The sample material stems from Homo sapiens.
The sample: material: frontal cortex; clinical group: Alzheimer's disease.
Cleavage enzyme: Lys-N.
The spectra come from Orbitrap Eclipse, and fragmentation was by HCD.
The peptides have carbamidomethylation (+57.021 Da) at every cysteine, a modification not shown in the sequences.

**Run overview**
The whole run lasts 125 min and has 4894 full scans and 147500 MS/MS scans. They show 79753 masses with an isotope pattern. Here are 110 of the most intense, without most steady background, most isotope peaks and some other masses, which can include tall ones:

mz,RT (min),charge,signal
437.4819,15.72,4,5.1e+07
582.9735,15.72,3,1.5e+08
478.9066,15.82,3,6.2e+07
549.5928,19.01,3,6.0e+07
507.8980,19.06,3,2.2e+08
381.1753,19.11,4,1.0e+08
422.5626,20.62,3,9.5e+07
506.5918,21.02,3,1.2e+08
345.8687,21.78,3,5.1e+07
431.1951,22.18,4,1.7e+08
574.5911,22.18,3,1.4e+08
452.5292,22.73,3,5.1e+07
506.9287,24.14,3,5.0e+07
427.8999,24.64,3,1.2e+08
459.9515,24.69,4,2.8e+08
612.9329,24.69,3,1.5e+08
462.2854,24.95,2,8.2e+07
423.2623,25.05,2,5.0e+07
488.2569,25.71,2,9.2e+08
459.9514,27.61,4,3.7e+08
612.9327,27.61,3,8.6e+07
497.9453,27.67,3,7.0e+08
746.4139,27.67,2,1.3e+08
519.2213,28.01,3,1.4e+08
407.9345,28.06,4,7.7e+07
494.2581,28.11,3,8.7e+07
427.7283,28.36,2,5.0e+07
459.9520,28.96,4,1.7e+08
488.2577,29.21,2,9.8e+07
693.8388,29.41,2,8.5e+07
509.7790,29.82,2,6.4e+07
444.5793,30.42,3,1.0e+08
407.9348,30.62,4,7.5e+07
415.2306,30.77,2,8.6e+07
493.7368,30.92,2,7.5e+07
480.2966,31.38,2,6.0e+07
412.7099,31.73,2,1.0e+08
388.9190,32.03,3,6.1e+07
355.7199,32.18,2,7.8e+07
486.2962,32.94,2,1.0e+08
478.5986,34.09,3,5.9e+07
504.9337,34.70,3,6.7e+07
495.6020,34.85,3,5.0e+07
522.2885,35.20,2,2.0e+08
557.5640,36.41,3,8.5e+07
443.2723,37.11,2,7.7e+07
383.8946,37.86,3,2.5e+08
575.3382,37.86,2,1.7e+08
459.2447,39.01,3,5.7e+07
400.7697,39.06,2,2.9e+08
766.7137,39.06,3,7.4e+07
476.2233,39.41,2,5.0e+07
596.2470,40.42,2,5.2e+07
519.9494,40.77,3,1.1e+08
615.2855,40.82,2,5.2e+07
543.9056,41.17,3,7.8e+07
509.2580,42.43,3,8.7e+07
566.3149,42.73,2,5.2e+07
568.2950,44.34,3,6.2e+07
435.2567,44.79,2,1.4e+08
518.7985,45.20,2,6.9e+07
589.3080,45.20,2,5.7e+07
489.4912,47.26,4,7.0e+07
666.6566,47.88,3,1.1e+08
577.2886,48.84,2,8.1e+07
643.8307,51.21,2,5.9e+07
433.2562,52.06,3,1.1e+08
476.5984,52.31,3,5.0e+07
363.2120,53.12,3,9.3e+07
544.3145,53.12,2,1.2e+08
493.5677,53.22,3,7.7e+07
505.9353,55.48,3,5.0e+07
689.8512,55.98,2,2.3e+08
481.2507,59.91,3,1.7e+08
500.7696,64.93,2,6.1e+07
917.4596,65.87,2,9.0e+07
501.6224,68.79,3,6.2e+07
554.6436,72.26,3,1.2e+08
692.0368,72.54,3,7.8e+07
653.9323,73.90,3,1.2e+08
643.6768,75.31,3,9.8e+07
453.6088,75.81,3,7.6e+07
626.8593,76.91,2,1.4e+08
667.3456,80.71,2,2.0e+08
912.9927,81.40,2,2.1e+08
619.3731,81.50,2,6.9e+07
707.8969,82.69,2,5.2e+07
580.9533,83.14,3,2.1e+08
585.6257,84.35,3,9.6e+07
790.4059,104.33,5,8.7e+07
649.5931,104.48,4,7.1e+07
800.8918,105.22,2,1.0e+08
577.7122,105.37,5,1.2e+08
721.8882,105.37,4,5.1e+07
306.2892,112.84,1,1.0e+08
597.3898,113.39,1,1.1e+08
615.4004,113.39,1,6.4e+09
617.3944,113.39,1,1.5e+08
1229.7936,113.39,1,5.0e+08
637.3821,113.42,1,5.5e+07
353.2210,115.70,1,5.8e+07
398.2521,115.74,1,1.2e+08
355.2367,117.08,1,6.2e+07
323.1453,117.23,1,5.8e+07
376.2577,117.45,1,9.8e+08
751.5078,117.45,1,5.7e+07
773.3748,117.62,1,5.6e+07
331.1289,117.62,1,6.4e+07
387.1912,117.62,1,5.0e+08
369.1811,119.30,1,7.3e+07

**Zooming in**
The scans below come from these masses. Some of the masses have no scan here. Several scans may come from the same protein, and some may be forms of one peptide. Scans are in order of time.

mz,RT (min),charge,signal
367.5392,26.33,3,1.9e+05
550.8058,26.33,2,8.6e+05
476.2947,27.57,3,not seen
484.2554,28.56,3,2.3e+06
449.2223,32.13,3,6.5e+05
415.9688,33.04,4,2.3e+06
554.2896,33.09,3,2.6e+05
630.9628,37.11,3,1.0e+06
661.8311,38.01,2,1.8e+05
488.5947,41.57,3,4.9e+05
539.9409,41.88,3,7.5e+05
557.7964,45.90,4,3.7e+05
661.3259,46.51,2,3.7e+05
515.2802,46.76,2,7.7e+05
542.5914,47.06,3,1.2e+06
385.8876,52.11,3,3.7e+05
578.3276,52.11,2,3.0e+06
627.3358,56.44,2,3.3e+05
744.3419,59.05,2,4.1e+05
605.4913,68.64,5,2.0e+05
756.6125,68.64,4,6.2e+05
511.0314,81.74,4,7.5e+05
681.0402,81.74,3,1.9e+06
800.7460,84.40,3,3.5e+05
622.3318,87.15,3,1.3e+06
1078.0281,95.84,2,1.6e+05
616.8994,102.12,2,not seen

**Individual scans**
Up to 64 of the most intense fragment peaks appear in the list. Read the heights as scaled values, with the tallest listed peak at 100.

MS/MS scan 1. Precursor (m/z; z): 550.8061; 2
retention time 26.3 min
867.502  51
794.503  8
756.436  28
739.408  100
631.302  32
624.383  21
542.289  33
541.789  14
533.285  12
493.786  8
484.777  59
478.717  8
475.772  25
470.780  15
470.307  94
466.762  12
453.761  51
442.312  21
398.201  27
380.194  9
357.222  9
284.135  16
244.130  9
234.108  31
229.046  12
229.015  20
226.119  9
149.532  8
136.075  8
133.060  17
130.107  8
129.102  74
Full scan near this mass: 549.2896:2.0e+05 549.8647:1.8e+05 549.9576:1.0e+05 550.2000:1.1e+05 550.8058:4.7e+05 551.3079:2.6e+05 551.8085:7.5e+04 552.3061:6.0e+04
Peak annotations:
133.06: y1
234.11: y2
244.13: int. DK
357.22: b3
398.20: int. PGDK
442.31: a4
470.31: b4
475.77: b9-H2O^2
484.78: b9^2
542.29: p-NH3^2
624.38: b6
631.30: y6
739.41: b7
867.50: b8
Peptide call: RSILPGDKTN (99%)
Source protein: Serine/threonine-protein kinase PAK 1 (PAK1, Q13153)

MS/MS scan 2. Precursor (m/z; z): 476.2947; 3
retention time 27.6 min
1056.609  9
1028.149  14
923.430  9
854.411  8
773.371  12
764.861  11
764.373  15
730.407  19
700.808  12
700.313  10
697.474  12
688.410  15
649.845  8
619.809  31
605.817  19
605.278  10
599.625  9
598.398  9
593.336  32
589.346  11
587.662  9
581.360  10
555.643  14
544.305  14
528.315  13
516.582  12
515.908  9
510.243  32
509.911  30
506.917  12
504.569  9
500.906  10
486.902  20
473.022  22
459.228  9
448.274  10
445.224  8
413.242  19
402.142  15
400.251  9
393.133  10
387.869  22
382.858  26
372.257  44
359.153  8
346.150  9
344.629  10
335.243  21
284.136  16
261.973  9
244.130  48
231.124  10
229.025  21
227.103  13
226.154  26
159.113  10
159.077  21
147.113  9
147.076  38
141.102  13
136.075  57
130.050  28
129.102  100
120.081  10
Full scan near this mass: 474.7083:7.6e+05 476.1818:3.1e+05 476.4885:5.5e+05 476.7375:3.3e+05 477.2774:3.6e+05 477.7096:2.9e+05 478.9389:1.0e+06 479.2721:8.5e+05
Peak annotations:
129.10: y1-H2O
147.11: y1
372.26: y3
528.32: b10^2
544.31: y5
598.40: b5
697.47: b6
730.41: y7
Peptide call: KLRSIVSVGDPKK (90%)
Source protein: Serine/threonine-protein kinase PAK 1 (PAK1, Q13153) (or a close relative)

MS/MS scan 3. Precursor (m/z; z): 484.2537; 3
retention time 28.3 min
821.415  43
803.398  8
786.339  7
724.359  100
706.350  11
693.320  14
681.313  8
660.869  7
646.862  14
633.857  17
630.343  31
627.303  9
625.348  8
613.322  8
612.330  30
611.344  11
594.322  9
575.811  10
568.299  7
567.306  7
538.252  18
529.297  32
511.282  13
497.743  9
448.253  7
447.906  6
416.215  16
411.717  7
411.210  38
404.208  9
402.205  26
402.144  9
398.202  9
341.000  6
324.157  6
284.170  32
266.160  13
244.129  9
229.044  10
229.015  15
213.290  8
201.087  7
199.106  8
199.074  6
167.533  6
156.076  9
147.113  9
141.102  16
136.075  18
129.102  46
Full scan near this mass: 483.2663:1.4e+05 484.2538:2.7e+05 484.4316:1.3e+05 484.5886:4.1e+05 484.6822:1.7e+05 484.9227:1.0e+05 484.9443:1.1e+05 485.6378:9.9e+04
Peak annotations:
129.10: y1-H2O
147.11: y1
199.11: int. TP
266.16: y2-H2O
284.17: y2
324.16: int. PPE
398.20: b4-H2O
402.21: y7-H2O^2
411.21: y7^2
416.22: b4
511.28: b5-H2O
529.30: b5
538.25: int. PPEVD
612.33: b6-H2O
613.32: b6-NH3
627.30: y5
630.34: b6
706.35: y6-H2O
724.36: y6
803.40: y7-H2O
821.42: y7
Peptide call: KADTLTPPEVDHK (99%)
Source protein: Septin-4 (SEPTIN4, O43236)

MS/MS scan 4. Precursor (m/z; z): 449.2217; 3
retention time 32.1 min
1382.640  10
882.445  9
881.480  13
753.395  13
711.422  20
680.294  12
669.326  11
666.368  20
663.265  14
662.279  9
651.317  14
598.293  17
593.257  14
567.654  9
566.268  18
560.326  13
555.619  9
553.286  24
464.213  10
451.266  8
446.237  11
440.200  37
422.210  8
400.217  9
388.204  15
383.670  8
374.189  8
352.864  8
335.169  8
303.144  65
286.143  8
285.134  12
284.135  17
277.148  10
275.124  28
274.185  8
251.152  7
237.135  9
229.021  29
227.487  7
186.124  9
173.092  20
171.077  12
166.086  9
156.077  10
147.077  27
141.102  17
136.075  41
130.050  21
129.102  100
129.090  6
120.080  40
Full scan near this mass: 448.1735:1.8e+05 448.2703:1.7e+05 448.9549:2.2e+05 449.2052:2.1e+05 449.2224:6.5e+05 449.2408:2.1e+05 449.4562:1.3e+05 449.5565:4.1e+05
Peak annotations:
120.08: F immonium
166.09: y1
277.15: y4^2
285.13: y2-H2O
303.14: y2
400.22: b4-CH4SO
440.20: y3
451.27: int. SLIH
464.21: b4
553.29: y4
593.26: b5
662.28: b6-H2O
663.27: b6-NH3
666.37: y5
680.29: b6
753.40: y6
882.45: y7
Peptide call: KTSM[Oxidation]ESLIHHF (99%)
Source protein: NADH dehydrogenase [ubiquinone] iron-sulfur protein 2, mitochondrial (NDUFS2, O75306)

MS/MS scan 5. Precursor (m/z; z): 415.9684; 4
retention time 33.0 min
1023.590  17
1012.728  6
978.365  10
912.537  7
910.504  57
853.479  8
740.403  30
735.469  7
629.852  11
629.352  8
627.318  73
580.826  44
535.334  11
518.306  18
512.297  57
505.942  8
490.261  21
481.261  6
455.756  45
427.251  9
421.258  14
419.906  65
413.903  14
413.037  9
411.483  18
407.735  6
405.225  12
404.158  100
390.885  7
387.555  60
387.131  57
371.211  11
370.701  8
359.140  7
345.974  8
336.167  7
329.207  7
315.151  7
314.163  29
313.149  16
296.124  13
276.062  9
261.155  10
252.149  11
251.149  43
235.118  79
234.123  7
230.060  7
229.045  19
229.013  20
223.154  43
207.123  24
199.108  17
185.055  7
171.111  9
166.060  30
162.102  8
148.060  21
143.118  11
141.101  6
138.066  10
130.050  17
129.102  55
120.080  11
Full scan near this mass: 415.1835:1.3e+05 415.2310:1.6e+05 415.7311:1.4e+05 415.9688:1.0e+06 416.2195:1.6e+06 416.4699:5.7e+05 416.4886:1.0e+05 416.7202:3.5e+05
Peak annotations:
130.05: y1-H2O
143.12: int. IG-CO
148.06: y1
171.11: int. IG
207.12: int. PH-CO
223.15: int. HI-CO
235.12: int. PH
251.15: int. HI
276.06: int. CD
314.16: y5^2
370.70: y6^2
387.13: b3-NH3
387.56: y10^3
404.16: b3
405.23: int. PHIG
419.91: y11^3
427.25: y7^2
455.76: y8^2
490.26: y4
512.30: y9^2
518.31: int. PHIGL
580.83: y10^2
627.32: y5
629.35: y11^2
629.85: y11^2 M+1
740.40: y6
853.48: y7
910.50: y8
1023.59: y9
Peptide call: KCDPHIGLLHR[Dimethyl]GTE (85%)
Source protein: NADH dehydrogenase [ubiquinone] iron-sulfur protein 2, mitochondrial (NDUFS2, O75306)

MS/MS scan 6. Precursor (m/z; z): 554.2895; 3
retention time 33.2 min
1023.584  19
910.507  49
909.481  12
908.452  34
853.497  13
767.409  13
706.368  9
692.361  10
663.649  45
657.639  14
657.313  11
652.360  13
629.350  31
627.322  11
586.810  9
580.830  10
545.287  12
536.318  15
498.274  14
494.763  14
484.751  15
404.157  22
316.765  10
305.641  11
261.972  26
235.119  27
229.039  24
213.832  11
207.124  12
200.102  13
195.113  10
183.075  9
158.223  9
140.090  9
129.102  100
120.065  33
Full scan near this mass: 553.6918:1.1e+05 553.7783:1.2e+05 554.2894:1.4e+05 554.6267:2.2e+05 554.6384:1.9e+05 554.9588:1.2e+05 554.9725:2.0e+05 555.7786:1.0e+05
Peak annotations:
404.16: b3
580.83: y10^2
627.32: y5
629.35: y11^2
853.50: y7
910.51: y8
1023.58: y9
Peptide call: KCDPHIGLLHR[Dimethyl]GTE (35%)
Source protein: NADH dehydrogenase [ubiquinone] iron-sulfur protein 2, mitochondrial (NDUFS2, O75306), if the peptide is right

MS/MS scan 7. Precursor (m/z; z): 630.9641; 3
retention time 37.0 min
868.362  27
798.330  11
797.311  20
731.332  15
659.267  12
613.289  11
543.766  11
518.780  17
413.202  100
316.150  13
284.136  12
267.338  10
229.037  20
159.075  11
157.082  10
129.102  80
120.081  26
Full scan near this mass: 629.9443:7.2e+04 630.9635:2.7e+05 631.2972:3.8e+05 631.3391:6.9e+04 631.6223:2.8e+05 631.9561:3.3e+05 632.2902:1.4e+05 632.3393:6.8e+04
Peak annotations:
120.08: F immonium
159.08: int. AS
316.15: y3
413.20: y4
731.33: b13-NH3^2
797.31: y7
868.36: y8
Peptide call: KFVKDFSGNASCHPPEA (90%)
Source protein: Septin-4 (SEPTIN4, O43236)

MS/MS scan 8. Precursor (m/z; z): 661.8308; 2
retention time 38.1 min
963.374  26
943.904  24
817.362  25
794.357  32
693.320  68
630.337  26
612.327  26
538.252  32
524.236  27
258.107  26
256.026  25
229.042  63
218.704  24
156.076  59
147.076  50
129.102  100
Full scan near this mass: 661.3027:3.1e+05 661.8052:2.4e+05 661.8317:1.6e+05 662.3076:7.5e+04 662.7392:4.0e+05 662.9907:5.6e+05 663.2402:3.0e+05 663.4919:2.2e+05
Compared with scan 3, this peptide measures about 128.09 Da lighter. The peaks in common include scan 3's b6. Shifted by that mass: scan 3's y2 to 156.08 (y1 here), y7 to 693.32 (y6 here).
Peak annotations:
156.08: y1
538.25: int. PPEVD
612.33: b6-H2O
630.34: b6
693.32: y6
794.36: y7
Peptide call: KADTLTPPEVDH (90%)
Source protein: Septin-4 (SEPTIN4, O43236)

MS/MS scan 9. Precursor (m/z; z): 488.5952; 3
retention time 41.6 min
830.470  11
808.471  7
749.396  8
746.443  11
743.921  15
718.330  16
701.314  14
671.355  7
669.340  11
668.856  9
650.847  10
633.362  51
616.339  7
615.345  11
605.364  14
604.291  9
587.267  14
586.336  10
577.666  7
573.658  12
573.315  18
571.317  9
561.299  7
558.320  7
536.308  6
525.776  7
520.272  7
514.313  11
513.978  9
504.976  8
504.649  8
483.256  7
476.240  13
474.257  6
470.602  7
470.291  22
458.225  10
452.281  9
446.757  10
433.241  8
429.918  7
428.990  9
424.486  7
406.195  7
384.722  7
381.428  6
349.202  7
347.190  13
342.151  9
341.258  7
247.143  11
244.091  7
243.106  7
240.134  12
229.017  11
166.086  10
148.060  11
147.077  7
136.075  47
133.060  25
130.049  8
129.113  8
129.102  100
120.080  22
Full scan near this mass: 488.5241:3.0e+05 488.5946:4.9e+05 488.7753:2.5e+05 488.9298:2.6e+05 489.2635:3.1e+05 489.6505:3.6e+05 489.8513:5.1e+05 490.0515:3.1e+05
Peak annotations:
130.05: y1-H2O
136.08: Y immonium
148.06: y1
341.26: b3
347.19: y3
406.20: int. LEY
452.28: b4-H2O
458.23: y4-H2O
470.29: b4
476.24: y4
587.27: y5-NH3
604.29: y5
605.36: a5
615.35: b5-H2O
616.34: b5-NH3
633.36: b5
701.31: y6-NH3
718.33: y6
746.44: b6
Peptide call: KVLEYLNQEKAE (99%)
Source protein: Secretogranin-2 (SCG2, P13521)

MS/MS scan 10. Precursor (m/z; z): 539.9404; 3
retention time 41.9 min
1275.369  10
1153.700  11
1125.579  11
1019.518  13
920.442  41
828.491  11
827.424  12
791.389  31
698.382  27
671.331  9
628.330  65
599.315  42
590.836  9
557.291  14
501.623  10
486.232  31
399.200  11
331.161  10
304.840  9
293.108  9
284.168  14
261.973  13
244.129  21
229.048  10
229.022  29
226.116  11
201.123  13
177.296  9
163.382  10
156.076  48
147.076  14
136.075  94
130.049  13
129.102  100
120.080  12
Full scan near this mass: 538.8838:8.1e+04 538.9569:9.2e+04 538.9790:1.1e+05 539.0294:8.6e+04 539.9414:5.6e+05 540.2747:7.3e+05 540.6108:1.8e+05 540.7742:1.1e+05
Peak annotations:
136.08: Y immonium
156.08: y1
201.12: int. LS
244.13: int. DK
284.17: y2
331.16: int. SDK
399.20: y3
486.23: y4
557.29: b5
599.32: y5
628.33: b6
698.38: y6
791.39: b7
827.42: y7
920.44: b8
1019.52: b9
Peptide call: KEVAEAYEVLSDKH (99%)
Source protein: DnaJ homolog subfamily B member 2 (DNAJB2, P25686)

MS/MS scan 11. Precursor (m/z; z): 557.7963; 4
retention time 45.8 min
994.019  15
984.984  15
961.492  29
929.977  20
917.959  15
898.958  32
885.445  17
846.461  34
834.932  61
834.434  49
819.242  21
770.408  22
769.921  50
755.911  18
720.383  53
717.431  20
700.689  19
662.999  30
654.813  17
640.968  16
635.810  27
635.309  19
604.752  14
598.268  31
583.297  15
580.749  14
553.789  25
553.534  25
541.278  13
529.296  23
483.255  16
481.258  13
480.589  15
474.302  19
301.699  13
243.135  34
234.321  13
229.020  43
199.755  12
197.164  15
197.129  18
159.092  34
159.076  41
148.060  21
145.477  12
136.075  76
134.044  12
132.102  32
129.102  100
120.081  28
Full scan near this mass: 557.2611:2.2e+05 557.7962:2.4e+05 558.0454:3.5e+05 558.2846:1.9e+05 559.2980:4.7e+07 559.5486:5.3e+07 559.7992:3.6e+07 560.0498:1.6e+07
Peak annotations:
132.10: y1
301.70: y5^2
474.30: y4
553.53: p-NH3^4
553.79: p-NH3^4 M+1
635.31: b11^2
635.81: b11^2 M+1
663.00: y17^3
700.69: y18^3
717.43: y6
846.46: y7
885.45: y15-NH3^2
984.98: y17-H2O^2
Peptide call: KLEAAERDNQNLEDKVRSL (90%)
Source protein: Homer protein homolog 2 (HOMER2, Q9NSB8)

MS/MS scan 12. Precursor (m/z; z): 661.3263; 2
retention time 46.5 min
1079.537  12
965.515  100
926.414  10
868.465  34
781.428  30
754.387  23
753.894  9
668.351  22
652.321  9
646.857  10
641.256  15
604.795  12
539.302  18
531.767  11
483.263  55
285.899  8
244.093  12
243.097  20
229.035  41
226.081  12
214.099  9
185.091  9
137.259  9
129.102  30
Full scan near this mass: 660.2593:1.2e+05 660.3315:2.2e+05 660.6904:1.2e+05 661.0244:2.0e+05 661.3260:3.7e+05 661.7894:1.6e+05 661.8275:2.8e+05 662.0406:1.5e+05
Peak annotations:
185.09: int. PS
226.08: int. EN-H2O
243.10: b2
244.09: int. EN
483.26: y8^2
531.77: y9-NH3^2
539.30: y4
604.80: y10^2
652.32: p-H2O^2
668.35: y5
781.43: y6
868.47: y7
965.52: y8
Peptide call: [Acetyl]-AENPSLENHRI (99%)
Source protein: Importin subunit alpha-4 (KPNA3, O00505)

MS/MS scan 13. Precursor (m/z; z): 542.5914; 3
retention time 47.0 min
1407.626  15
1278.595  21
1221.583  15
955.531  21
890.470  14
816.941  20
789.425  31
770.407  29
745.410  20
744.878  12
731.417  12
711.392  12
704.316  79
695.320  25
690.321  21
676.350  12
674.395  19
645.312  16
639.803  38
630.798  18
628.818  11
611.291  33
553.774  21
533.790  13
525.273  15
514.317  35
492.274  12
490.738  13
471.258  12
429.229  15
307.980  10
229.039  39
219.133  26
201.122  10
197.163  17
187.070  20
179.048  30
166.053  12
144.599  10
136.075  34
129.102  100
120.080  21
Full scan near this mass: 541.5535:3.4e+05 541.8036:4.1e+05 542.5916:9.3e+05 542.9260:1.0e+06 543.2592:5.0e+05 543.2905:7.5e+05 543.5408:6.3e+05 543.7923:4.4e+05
Peak annotations:
120.08: F immonium
187.07: int. GE
201.12: y2-H2O
219.13: y2
553.77: b9^2
611.29: b10^2
630.80: b11-H2O^2
639.80: b11^2
674.40: b5
695.32: b12-H2O^2
704.32: b12^2
789.43: b6
890.47: b7
1221.58: b10
1278.60: b11
1407.63: b12
Peptide call: KRFLEDTTDDGELS (99%)
Source protein: Septin-4 (SEPTIN4, O43236)

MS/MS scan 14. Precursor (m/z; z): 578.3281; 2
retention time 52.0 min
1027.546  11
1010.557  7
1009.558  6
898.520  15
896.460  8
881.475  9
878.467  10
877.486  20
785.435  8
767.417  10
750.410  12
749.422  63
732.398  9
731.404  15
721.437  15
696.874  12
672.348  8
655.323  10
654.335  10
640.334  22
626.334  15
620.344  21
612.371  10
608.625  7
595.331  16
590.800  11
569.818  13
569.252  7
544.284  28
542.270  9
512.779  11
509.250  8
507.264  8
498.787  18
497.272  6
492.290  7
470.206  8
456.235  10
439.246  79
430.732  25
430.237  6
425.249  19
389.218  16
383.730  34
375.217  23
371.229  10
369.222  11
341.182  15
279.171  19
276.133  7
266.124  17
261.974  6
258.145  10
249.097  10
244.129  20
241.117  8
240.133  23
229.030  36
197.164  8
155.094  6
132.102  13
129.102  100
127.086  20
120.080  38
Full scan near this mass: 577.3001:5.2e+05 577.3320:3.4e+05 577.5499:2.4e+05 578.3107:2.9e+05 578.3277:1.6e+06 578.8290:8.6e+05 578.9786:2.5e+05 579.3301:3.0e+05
Peak annotations:
120.08: F immonium
132.10: y1
240.13: b2-H2O
241.12: b2-NH3
258.15: b2
266.12: int. QH
276.13: int. QF
279.17: y2
371.23: b3
375.22: b6^2
389.22: y3-H2O
430.24: b7-H2O^2
430.73: b7-NH3^2
439.25: b7^2
492.29: int. LLQH
507.26: int. LQHQ
512.78: b8^2
544.28: y4
569.82: p-NH3^2
612.37: b5
655.32: y5-NH3
672.35: y5
721.44: a6
732.40: b6-NH3
749.42: b6
785.44: y6
877.49: b7
881.48: y7-NH3
898.52: y7
1009.56: y8-H2O
1010.56: y8-H2O M+1
1027.55: y8
Peptide call: KELLQHQFL (99%)
Source protein: Serine/threonine-protein kinase PAK 1 (PAK1, Q13153)

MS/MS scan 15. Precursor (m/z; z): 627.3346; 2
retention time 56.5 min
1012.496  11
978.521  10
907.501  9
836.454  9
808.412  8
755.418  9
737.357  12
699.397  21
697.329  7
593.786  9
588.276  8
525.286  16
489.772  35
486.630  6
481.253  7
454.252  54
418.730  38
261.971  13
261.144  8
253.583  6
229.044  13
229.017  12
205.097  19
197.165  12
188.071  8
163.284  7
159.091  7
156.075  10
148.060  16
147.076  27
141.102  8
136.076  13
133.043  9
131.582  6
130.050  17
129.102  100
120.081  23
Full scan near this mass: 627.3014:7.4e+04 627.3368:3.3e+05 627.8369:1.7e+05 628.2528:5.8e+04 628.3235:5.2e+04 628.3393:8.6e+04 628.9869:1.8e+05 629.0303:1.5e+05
Peak annotations:
159.09: W immonium
205.10: y1
418.73: b8^2
454.25: b9^2
481.25: b10-NH3^2
489.77: b10^2
525.29: b11^2
699.40: b7
836.45: b8
907.50: b9
978.52: b10
1012.50: y10
Peptide call: KLGDTALHAAAW (99%)
Source protein: Osteoclast-stimulating factor 1 (OSTF1, Q92882)

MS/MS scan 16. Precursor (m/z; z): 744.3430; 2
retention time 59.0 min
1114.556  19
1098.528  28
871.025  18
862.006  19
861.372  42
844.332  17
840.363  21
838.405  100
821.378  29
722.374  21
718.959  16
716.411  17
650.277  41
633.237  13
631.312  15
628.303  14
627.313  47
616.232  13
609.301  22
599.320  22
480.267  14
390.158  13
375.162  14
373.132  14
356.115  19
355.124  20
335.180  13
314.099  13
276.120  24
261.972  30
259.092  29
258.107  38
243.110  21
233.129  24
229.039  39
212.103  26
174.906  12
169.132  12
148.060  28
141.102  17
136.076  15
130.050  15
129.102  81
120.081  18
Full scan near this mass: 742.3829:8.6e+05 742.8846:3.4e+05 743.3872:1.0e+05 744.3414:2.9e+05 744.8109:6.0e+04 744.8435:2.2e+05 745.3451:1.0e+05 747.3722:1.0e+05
Peak annotations:
120.08: F immonium
130.05: y1-H2O
136.08: Y immonium
148.06: y1
212.10: int. PN
243.11: int. NQ
258.11: y2-H2O
259.09: y2-NH3
276.12: y2
373.13: y3-NH3
390.16: y3
599.32: a5
609.30: b5-H2O
627.31: b5
650.28: y5
821.38: b7-NH3
838.41: b7
861.37: y7
1098.53: b9
Peptide call: KTSYFPNPYNQE (90%)
Source protein: Secretogranin-2 (SCG2, P13521)

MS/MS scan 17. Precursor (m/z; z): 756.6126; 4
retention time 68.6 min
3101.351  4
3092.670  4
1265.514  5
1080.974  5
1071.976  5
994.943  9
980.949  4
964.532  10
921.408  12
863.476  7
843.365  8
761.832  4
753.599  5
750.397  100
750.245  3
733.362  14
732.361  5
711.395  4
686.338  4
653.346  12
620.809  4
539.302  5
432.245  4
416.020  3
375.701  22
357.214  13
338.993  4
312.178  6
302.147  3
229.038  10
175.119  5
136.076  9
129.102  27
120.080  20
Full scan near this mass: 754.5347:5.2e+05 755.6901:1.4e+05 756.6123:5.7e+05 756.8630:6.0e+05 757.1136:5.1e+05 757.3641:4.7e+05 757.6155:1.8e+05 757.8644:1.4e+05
Peak annotations:
120.08: F immonium
136.08: Y immonium
175.12: y1
312.18: y2
357.21: b3
375.70: y6^2
432.25: y7^2
539.30: y4
653.35: y5
732.36: b6
750.40: y6
761.83: b13^2
843.37: b14^2
863.48: y7
921.41: b16^2
964.53: y8
994.94: b17^2
1071.98: b19-H2O^2
1080.97: b19^2
1265.51: b11
Peptide call: KLDPYDSSEDDKEYVGFATLPNQVHR (99%)
Source protein: Septin-4 (SEPTIN4, O43236)

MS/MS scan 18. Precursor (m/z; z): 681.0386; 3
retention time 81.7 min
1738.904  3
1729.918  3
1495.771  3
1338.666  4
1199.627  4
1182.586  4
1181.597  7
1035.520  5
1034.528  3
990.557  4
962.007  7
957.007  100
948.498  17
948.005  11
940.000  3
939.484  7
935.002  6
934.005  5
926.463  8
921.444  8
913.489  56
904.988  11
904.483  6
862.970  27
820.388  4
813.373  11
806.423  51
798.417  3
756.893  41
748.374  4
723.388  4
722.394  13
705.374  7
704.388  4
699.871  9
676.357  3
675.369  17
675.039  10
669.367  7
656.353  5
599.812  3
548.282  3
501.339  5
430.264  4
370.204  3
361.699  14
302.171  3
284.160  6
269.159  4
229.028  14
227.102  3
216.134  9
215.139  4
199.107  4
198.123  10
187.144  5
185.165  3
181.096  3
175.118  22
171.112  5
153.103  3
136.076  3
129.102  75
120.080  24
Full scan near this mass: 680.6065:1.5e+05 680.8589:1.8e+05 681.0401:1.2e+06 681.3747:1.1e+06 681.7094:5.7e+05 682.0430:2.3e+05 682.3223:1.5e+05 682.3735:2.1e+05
Peak annotations:
120.08: F immonium
136.08: Y immonium
175.12: y1
187.14: int. TL-CO
198.12: b2-H2O
199.11: b2-NH3
215.14: int. TL
216.13: b2
284.16: int. STL-H2O
302.17: int. STL
361.70: y5^2
430.26: b4
548.28: int. DLYR
599.81: y9^2
656.35: y10^2
675.04: p-H2O^3
675.37: p-NH3^3
699.87: y11^2
704.39: y5-H2O
705.37: y5-NH3
722.39: y5
748.37: y12-NH3^2
756.89: y12^2
806.42: y13^2
820.39: y6-NH3
862.97: y14^2
904.48: y15-H2O^2
904.99: y15-NH3^2
913.49: y15^2
921.44: y7-NH3
934.01: b16^2
948.01: y16-H2O^2
948.50: y16-NH3^2
957.01: y16^2
990.56: b9
1034.53: y8-NH3
1181.60: y9-NH3
Peptide call: KSTLVNSLFLTDLYRDR (99%)
Source protein: Septin-4 (SEPTIN4, O43236)

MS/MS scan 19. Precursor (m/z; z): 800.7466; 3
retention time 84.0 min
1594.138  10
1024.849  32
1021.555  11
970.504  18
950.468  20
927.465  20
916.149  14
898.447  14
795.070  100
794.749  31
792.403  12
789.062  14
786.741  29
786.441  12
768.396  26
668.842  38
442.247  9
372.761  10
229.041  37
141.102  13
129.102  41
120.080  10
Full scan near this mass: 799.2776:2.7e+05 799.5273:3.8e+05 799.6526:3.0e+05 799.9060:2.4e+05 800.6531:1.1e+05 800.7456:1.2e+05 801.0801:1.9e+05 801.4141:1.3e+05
Peak annotations: none
Peptide call: no reliable match

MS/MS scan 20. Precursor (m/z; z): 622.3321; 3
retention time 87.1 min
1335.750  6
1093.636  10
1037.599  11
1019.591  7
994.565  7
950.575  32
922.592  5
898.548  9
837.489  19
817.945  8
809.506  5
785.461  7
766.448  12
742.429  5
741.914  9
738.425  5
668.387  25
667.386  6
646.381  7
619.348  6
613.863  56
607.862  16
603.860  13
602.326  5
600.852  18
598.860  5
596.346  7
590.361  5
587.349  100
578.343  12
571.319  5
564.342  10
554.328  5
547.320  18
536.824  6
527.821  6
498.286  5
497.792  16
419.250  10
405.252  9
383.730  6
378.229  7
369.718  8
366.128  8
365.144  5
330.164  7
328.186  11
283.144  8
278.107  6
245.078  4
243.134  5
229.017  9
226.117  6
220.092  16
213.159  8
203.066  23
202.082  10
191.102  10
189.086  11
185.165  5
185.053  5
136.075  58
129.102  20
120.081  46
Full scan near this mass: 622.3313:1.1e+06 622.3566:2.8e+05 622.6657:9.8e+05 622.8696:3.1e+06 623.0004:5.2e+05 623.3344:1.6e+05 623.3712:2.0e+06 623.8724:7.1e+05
Peak annotations:
120.08: F immonium
129.10: b2^2
136.08: Y immonium
185.17: int. VL-CO
202.08: y2-H2O
203.07: y2-NH3
213.16: int. VL
220.09: y2
226.12: int. PQ
243.13: int. LE
328.19: int. VLD
365.14: y3-H2O
366.13: y3-NH3
383.73: b7^2
497.79: b9^2
547.32: b10^2
578.34: b5-H2O
596.35: b5
603.86: b11^2
667.39: b6
668.39: b12^2
741.91: b13^2
766.45: b7
994.57: b9
1093.64: b10
1335.75: b12
Peptide call: KKNPQAVLDVLEFYNS (99%)
Source protein: Serine/threonine-protein kinase PAK 1 (PAK1, Q13153)

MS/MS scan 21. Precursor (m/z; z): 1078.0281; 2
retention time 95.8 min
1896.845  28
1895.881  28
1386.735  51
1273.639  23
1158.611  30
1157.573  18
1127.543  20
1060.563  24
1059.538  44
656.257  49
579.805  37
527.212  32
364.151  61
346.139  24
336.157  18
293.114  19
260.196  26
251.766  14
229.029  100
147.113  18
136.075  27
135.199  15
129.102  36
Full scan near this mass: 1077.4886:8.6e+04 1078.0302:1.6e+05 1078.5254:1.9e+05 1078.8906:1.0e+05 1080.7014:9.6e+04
Peak annotations:
129.10: y1-H2O
136.08: Y immonium
147.11: y1
260.20: y2
293.11: int. YE
336.16: a3
346.14: b3-H2O
364.15: b3
527.21: b4
579.81: y11^2
656.26: b5
1059.54: y10
1158.61: y11
1273.64: y12
1386.74: y13
1895.88: b17
Peptide call: [Acetyl]-ASYYEILDVPRSASADDIK (99%)
Source protein: DnaJ homolog subfamily B member 2 (DNAJB2, P25686)

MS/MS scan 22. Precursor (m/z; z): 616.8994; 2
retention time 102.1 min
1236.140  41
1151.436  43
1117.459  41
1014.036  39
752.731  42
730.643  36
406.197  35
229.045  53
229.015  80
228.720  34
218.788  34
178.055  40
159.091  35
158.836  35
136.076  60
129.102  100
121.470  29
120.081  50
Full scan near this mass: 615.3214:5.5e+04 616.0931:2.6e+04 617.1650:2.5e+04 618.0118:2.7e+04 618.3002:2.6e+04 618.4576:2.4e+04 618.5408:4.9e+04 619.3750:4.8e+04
Peak annotations: none
Peptide call: unknown

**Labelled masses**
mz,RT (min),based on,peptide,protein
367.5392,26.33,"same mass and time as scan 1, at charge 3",RSILPGDKTN,PAK1
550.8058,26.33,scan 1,RSILPGDKTN,PAK1
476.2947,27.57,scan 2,KLRSIVSVGDPKK,PAK1 (or a close relative)
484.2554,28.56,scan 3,KADTLTPPEVDHK,SEPTIN4
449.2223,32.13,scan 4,KTSM[Oxidation]ESLIHHF,NDUFS2
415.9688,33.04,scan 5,KCDPHIGLLHR[Dimethyl]GTE,NDUFS2
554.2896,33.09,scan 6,KCDPHIGLLHR[Dimethyl]GTE (only a guess),"NDUFS2, if the peptide is right"
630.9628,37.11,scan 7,KFVKDFSGNASCHPPEA,SEPTIN4
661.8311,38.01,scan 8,KADTLTPPEVDH,SEPTIN4
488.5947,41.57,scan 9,KVLEYLNQEKAE,SCG2
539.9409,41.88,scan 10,KEVAEAYEVLSDKH,DNAJB2
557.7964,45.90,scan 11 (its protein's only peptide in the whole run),KLEAAERDNQNLEDKVRSL,HOMER2 (rests on one peptide)
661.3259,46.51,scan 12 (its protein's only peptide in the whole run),[Acetyl]-AENPSLENHRI,KPNA3 (rests on one peptide)
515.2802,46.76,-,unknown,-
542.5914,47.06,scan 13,KRFLEDTTDDGELS,SEPTIN4
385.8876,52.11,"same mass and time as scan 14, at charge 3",KELLQHQFL,PAK1
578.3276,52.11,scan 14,KELLQHQFL,PAK1
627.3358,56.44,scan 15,KLGDTALHAAAW,OSTF1
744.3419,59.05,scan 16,KTSYFPNPYNQE,SCG2
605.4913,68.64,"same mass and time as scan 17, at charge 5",KLDPYDSSEDDKEYVGFATLPNQVHR,SEPTIN4
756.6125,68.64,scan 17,KLDPYDSSEDDKEYVGFATLPNQVHR,SEPTIN4
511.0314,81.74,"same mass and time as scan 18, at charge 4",KSTLVNSLFLTDLYRDR,SEPTIN4
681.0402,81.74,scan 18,KSTLVNSLFLTDLYRDR,SEPTIN4
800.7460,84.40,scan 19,unknown,-
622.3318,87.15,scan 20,KKNPQAVLDVLEFYNS,PAK1
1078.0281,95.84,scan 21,[Acetyl]-ASYYEILDVPRSASADDIK,DNAJB2
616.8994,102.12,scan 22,unknown,-

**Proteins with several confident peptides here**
- Scans 1, 2, 14 and 20: 4 peptides of Serine/threonine-protein kinase PAK 1 (PAK1, Q13153). These scans cover residues 56-65, 118-133, 256-268 and 513-521 of its 545 residues. 1 of the peptides could also come from a close relative.
- Scans 3, 7, 8, 13, 17 and 18: 6 peptides of Septin-4 (SEPTIN4, O43236). These scans cover residues 22-52, 111-136, 157-173 and 290-302 of its 478 residues.
- Scans 4 and 5: 2 peptides of NADH dehydrogenase [ubiquinone] iron-sulfur protein 2, mitochondrial (NDUFS2, O75306). These scans cover residues 108-121 and 372-382 of its 463 residues. Scan 6 may belong here too.
- Scans 9 and 16: 2 peptides of Secretogranin-2 (SCG2, P13521). These scans cover residues 449-460 and 592-603 of its 617 residues.
- Scans 10 and 21: 2 peptides of DnaJ homolog subfamily B member 2 (DNAJB2, P25686). These scans cover residues 2-20 and 47-60 of its 324 residues.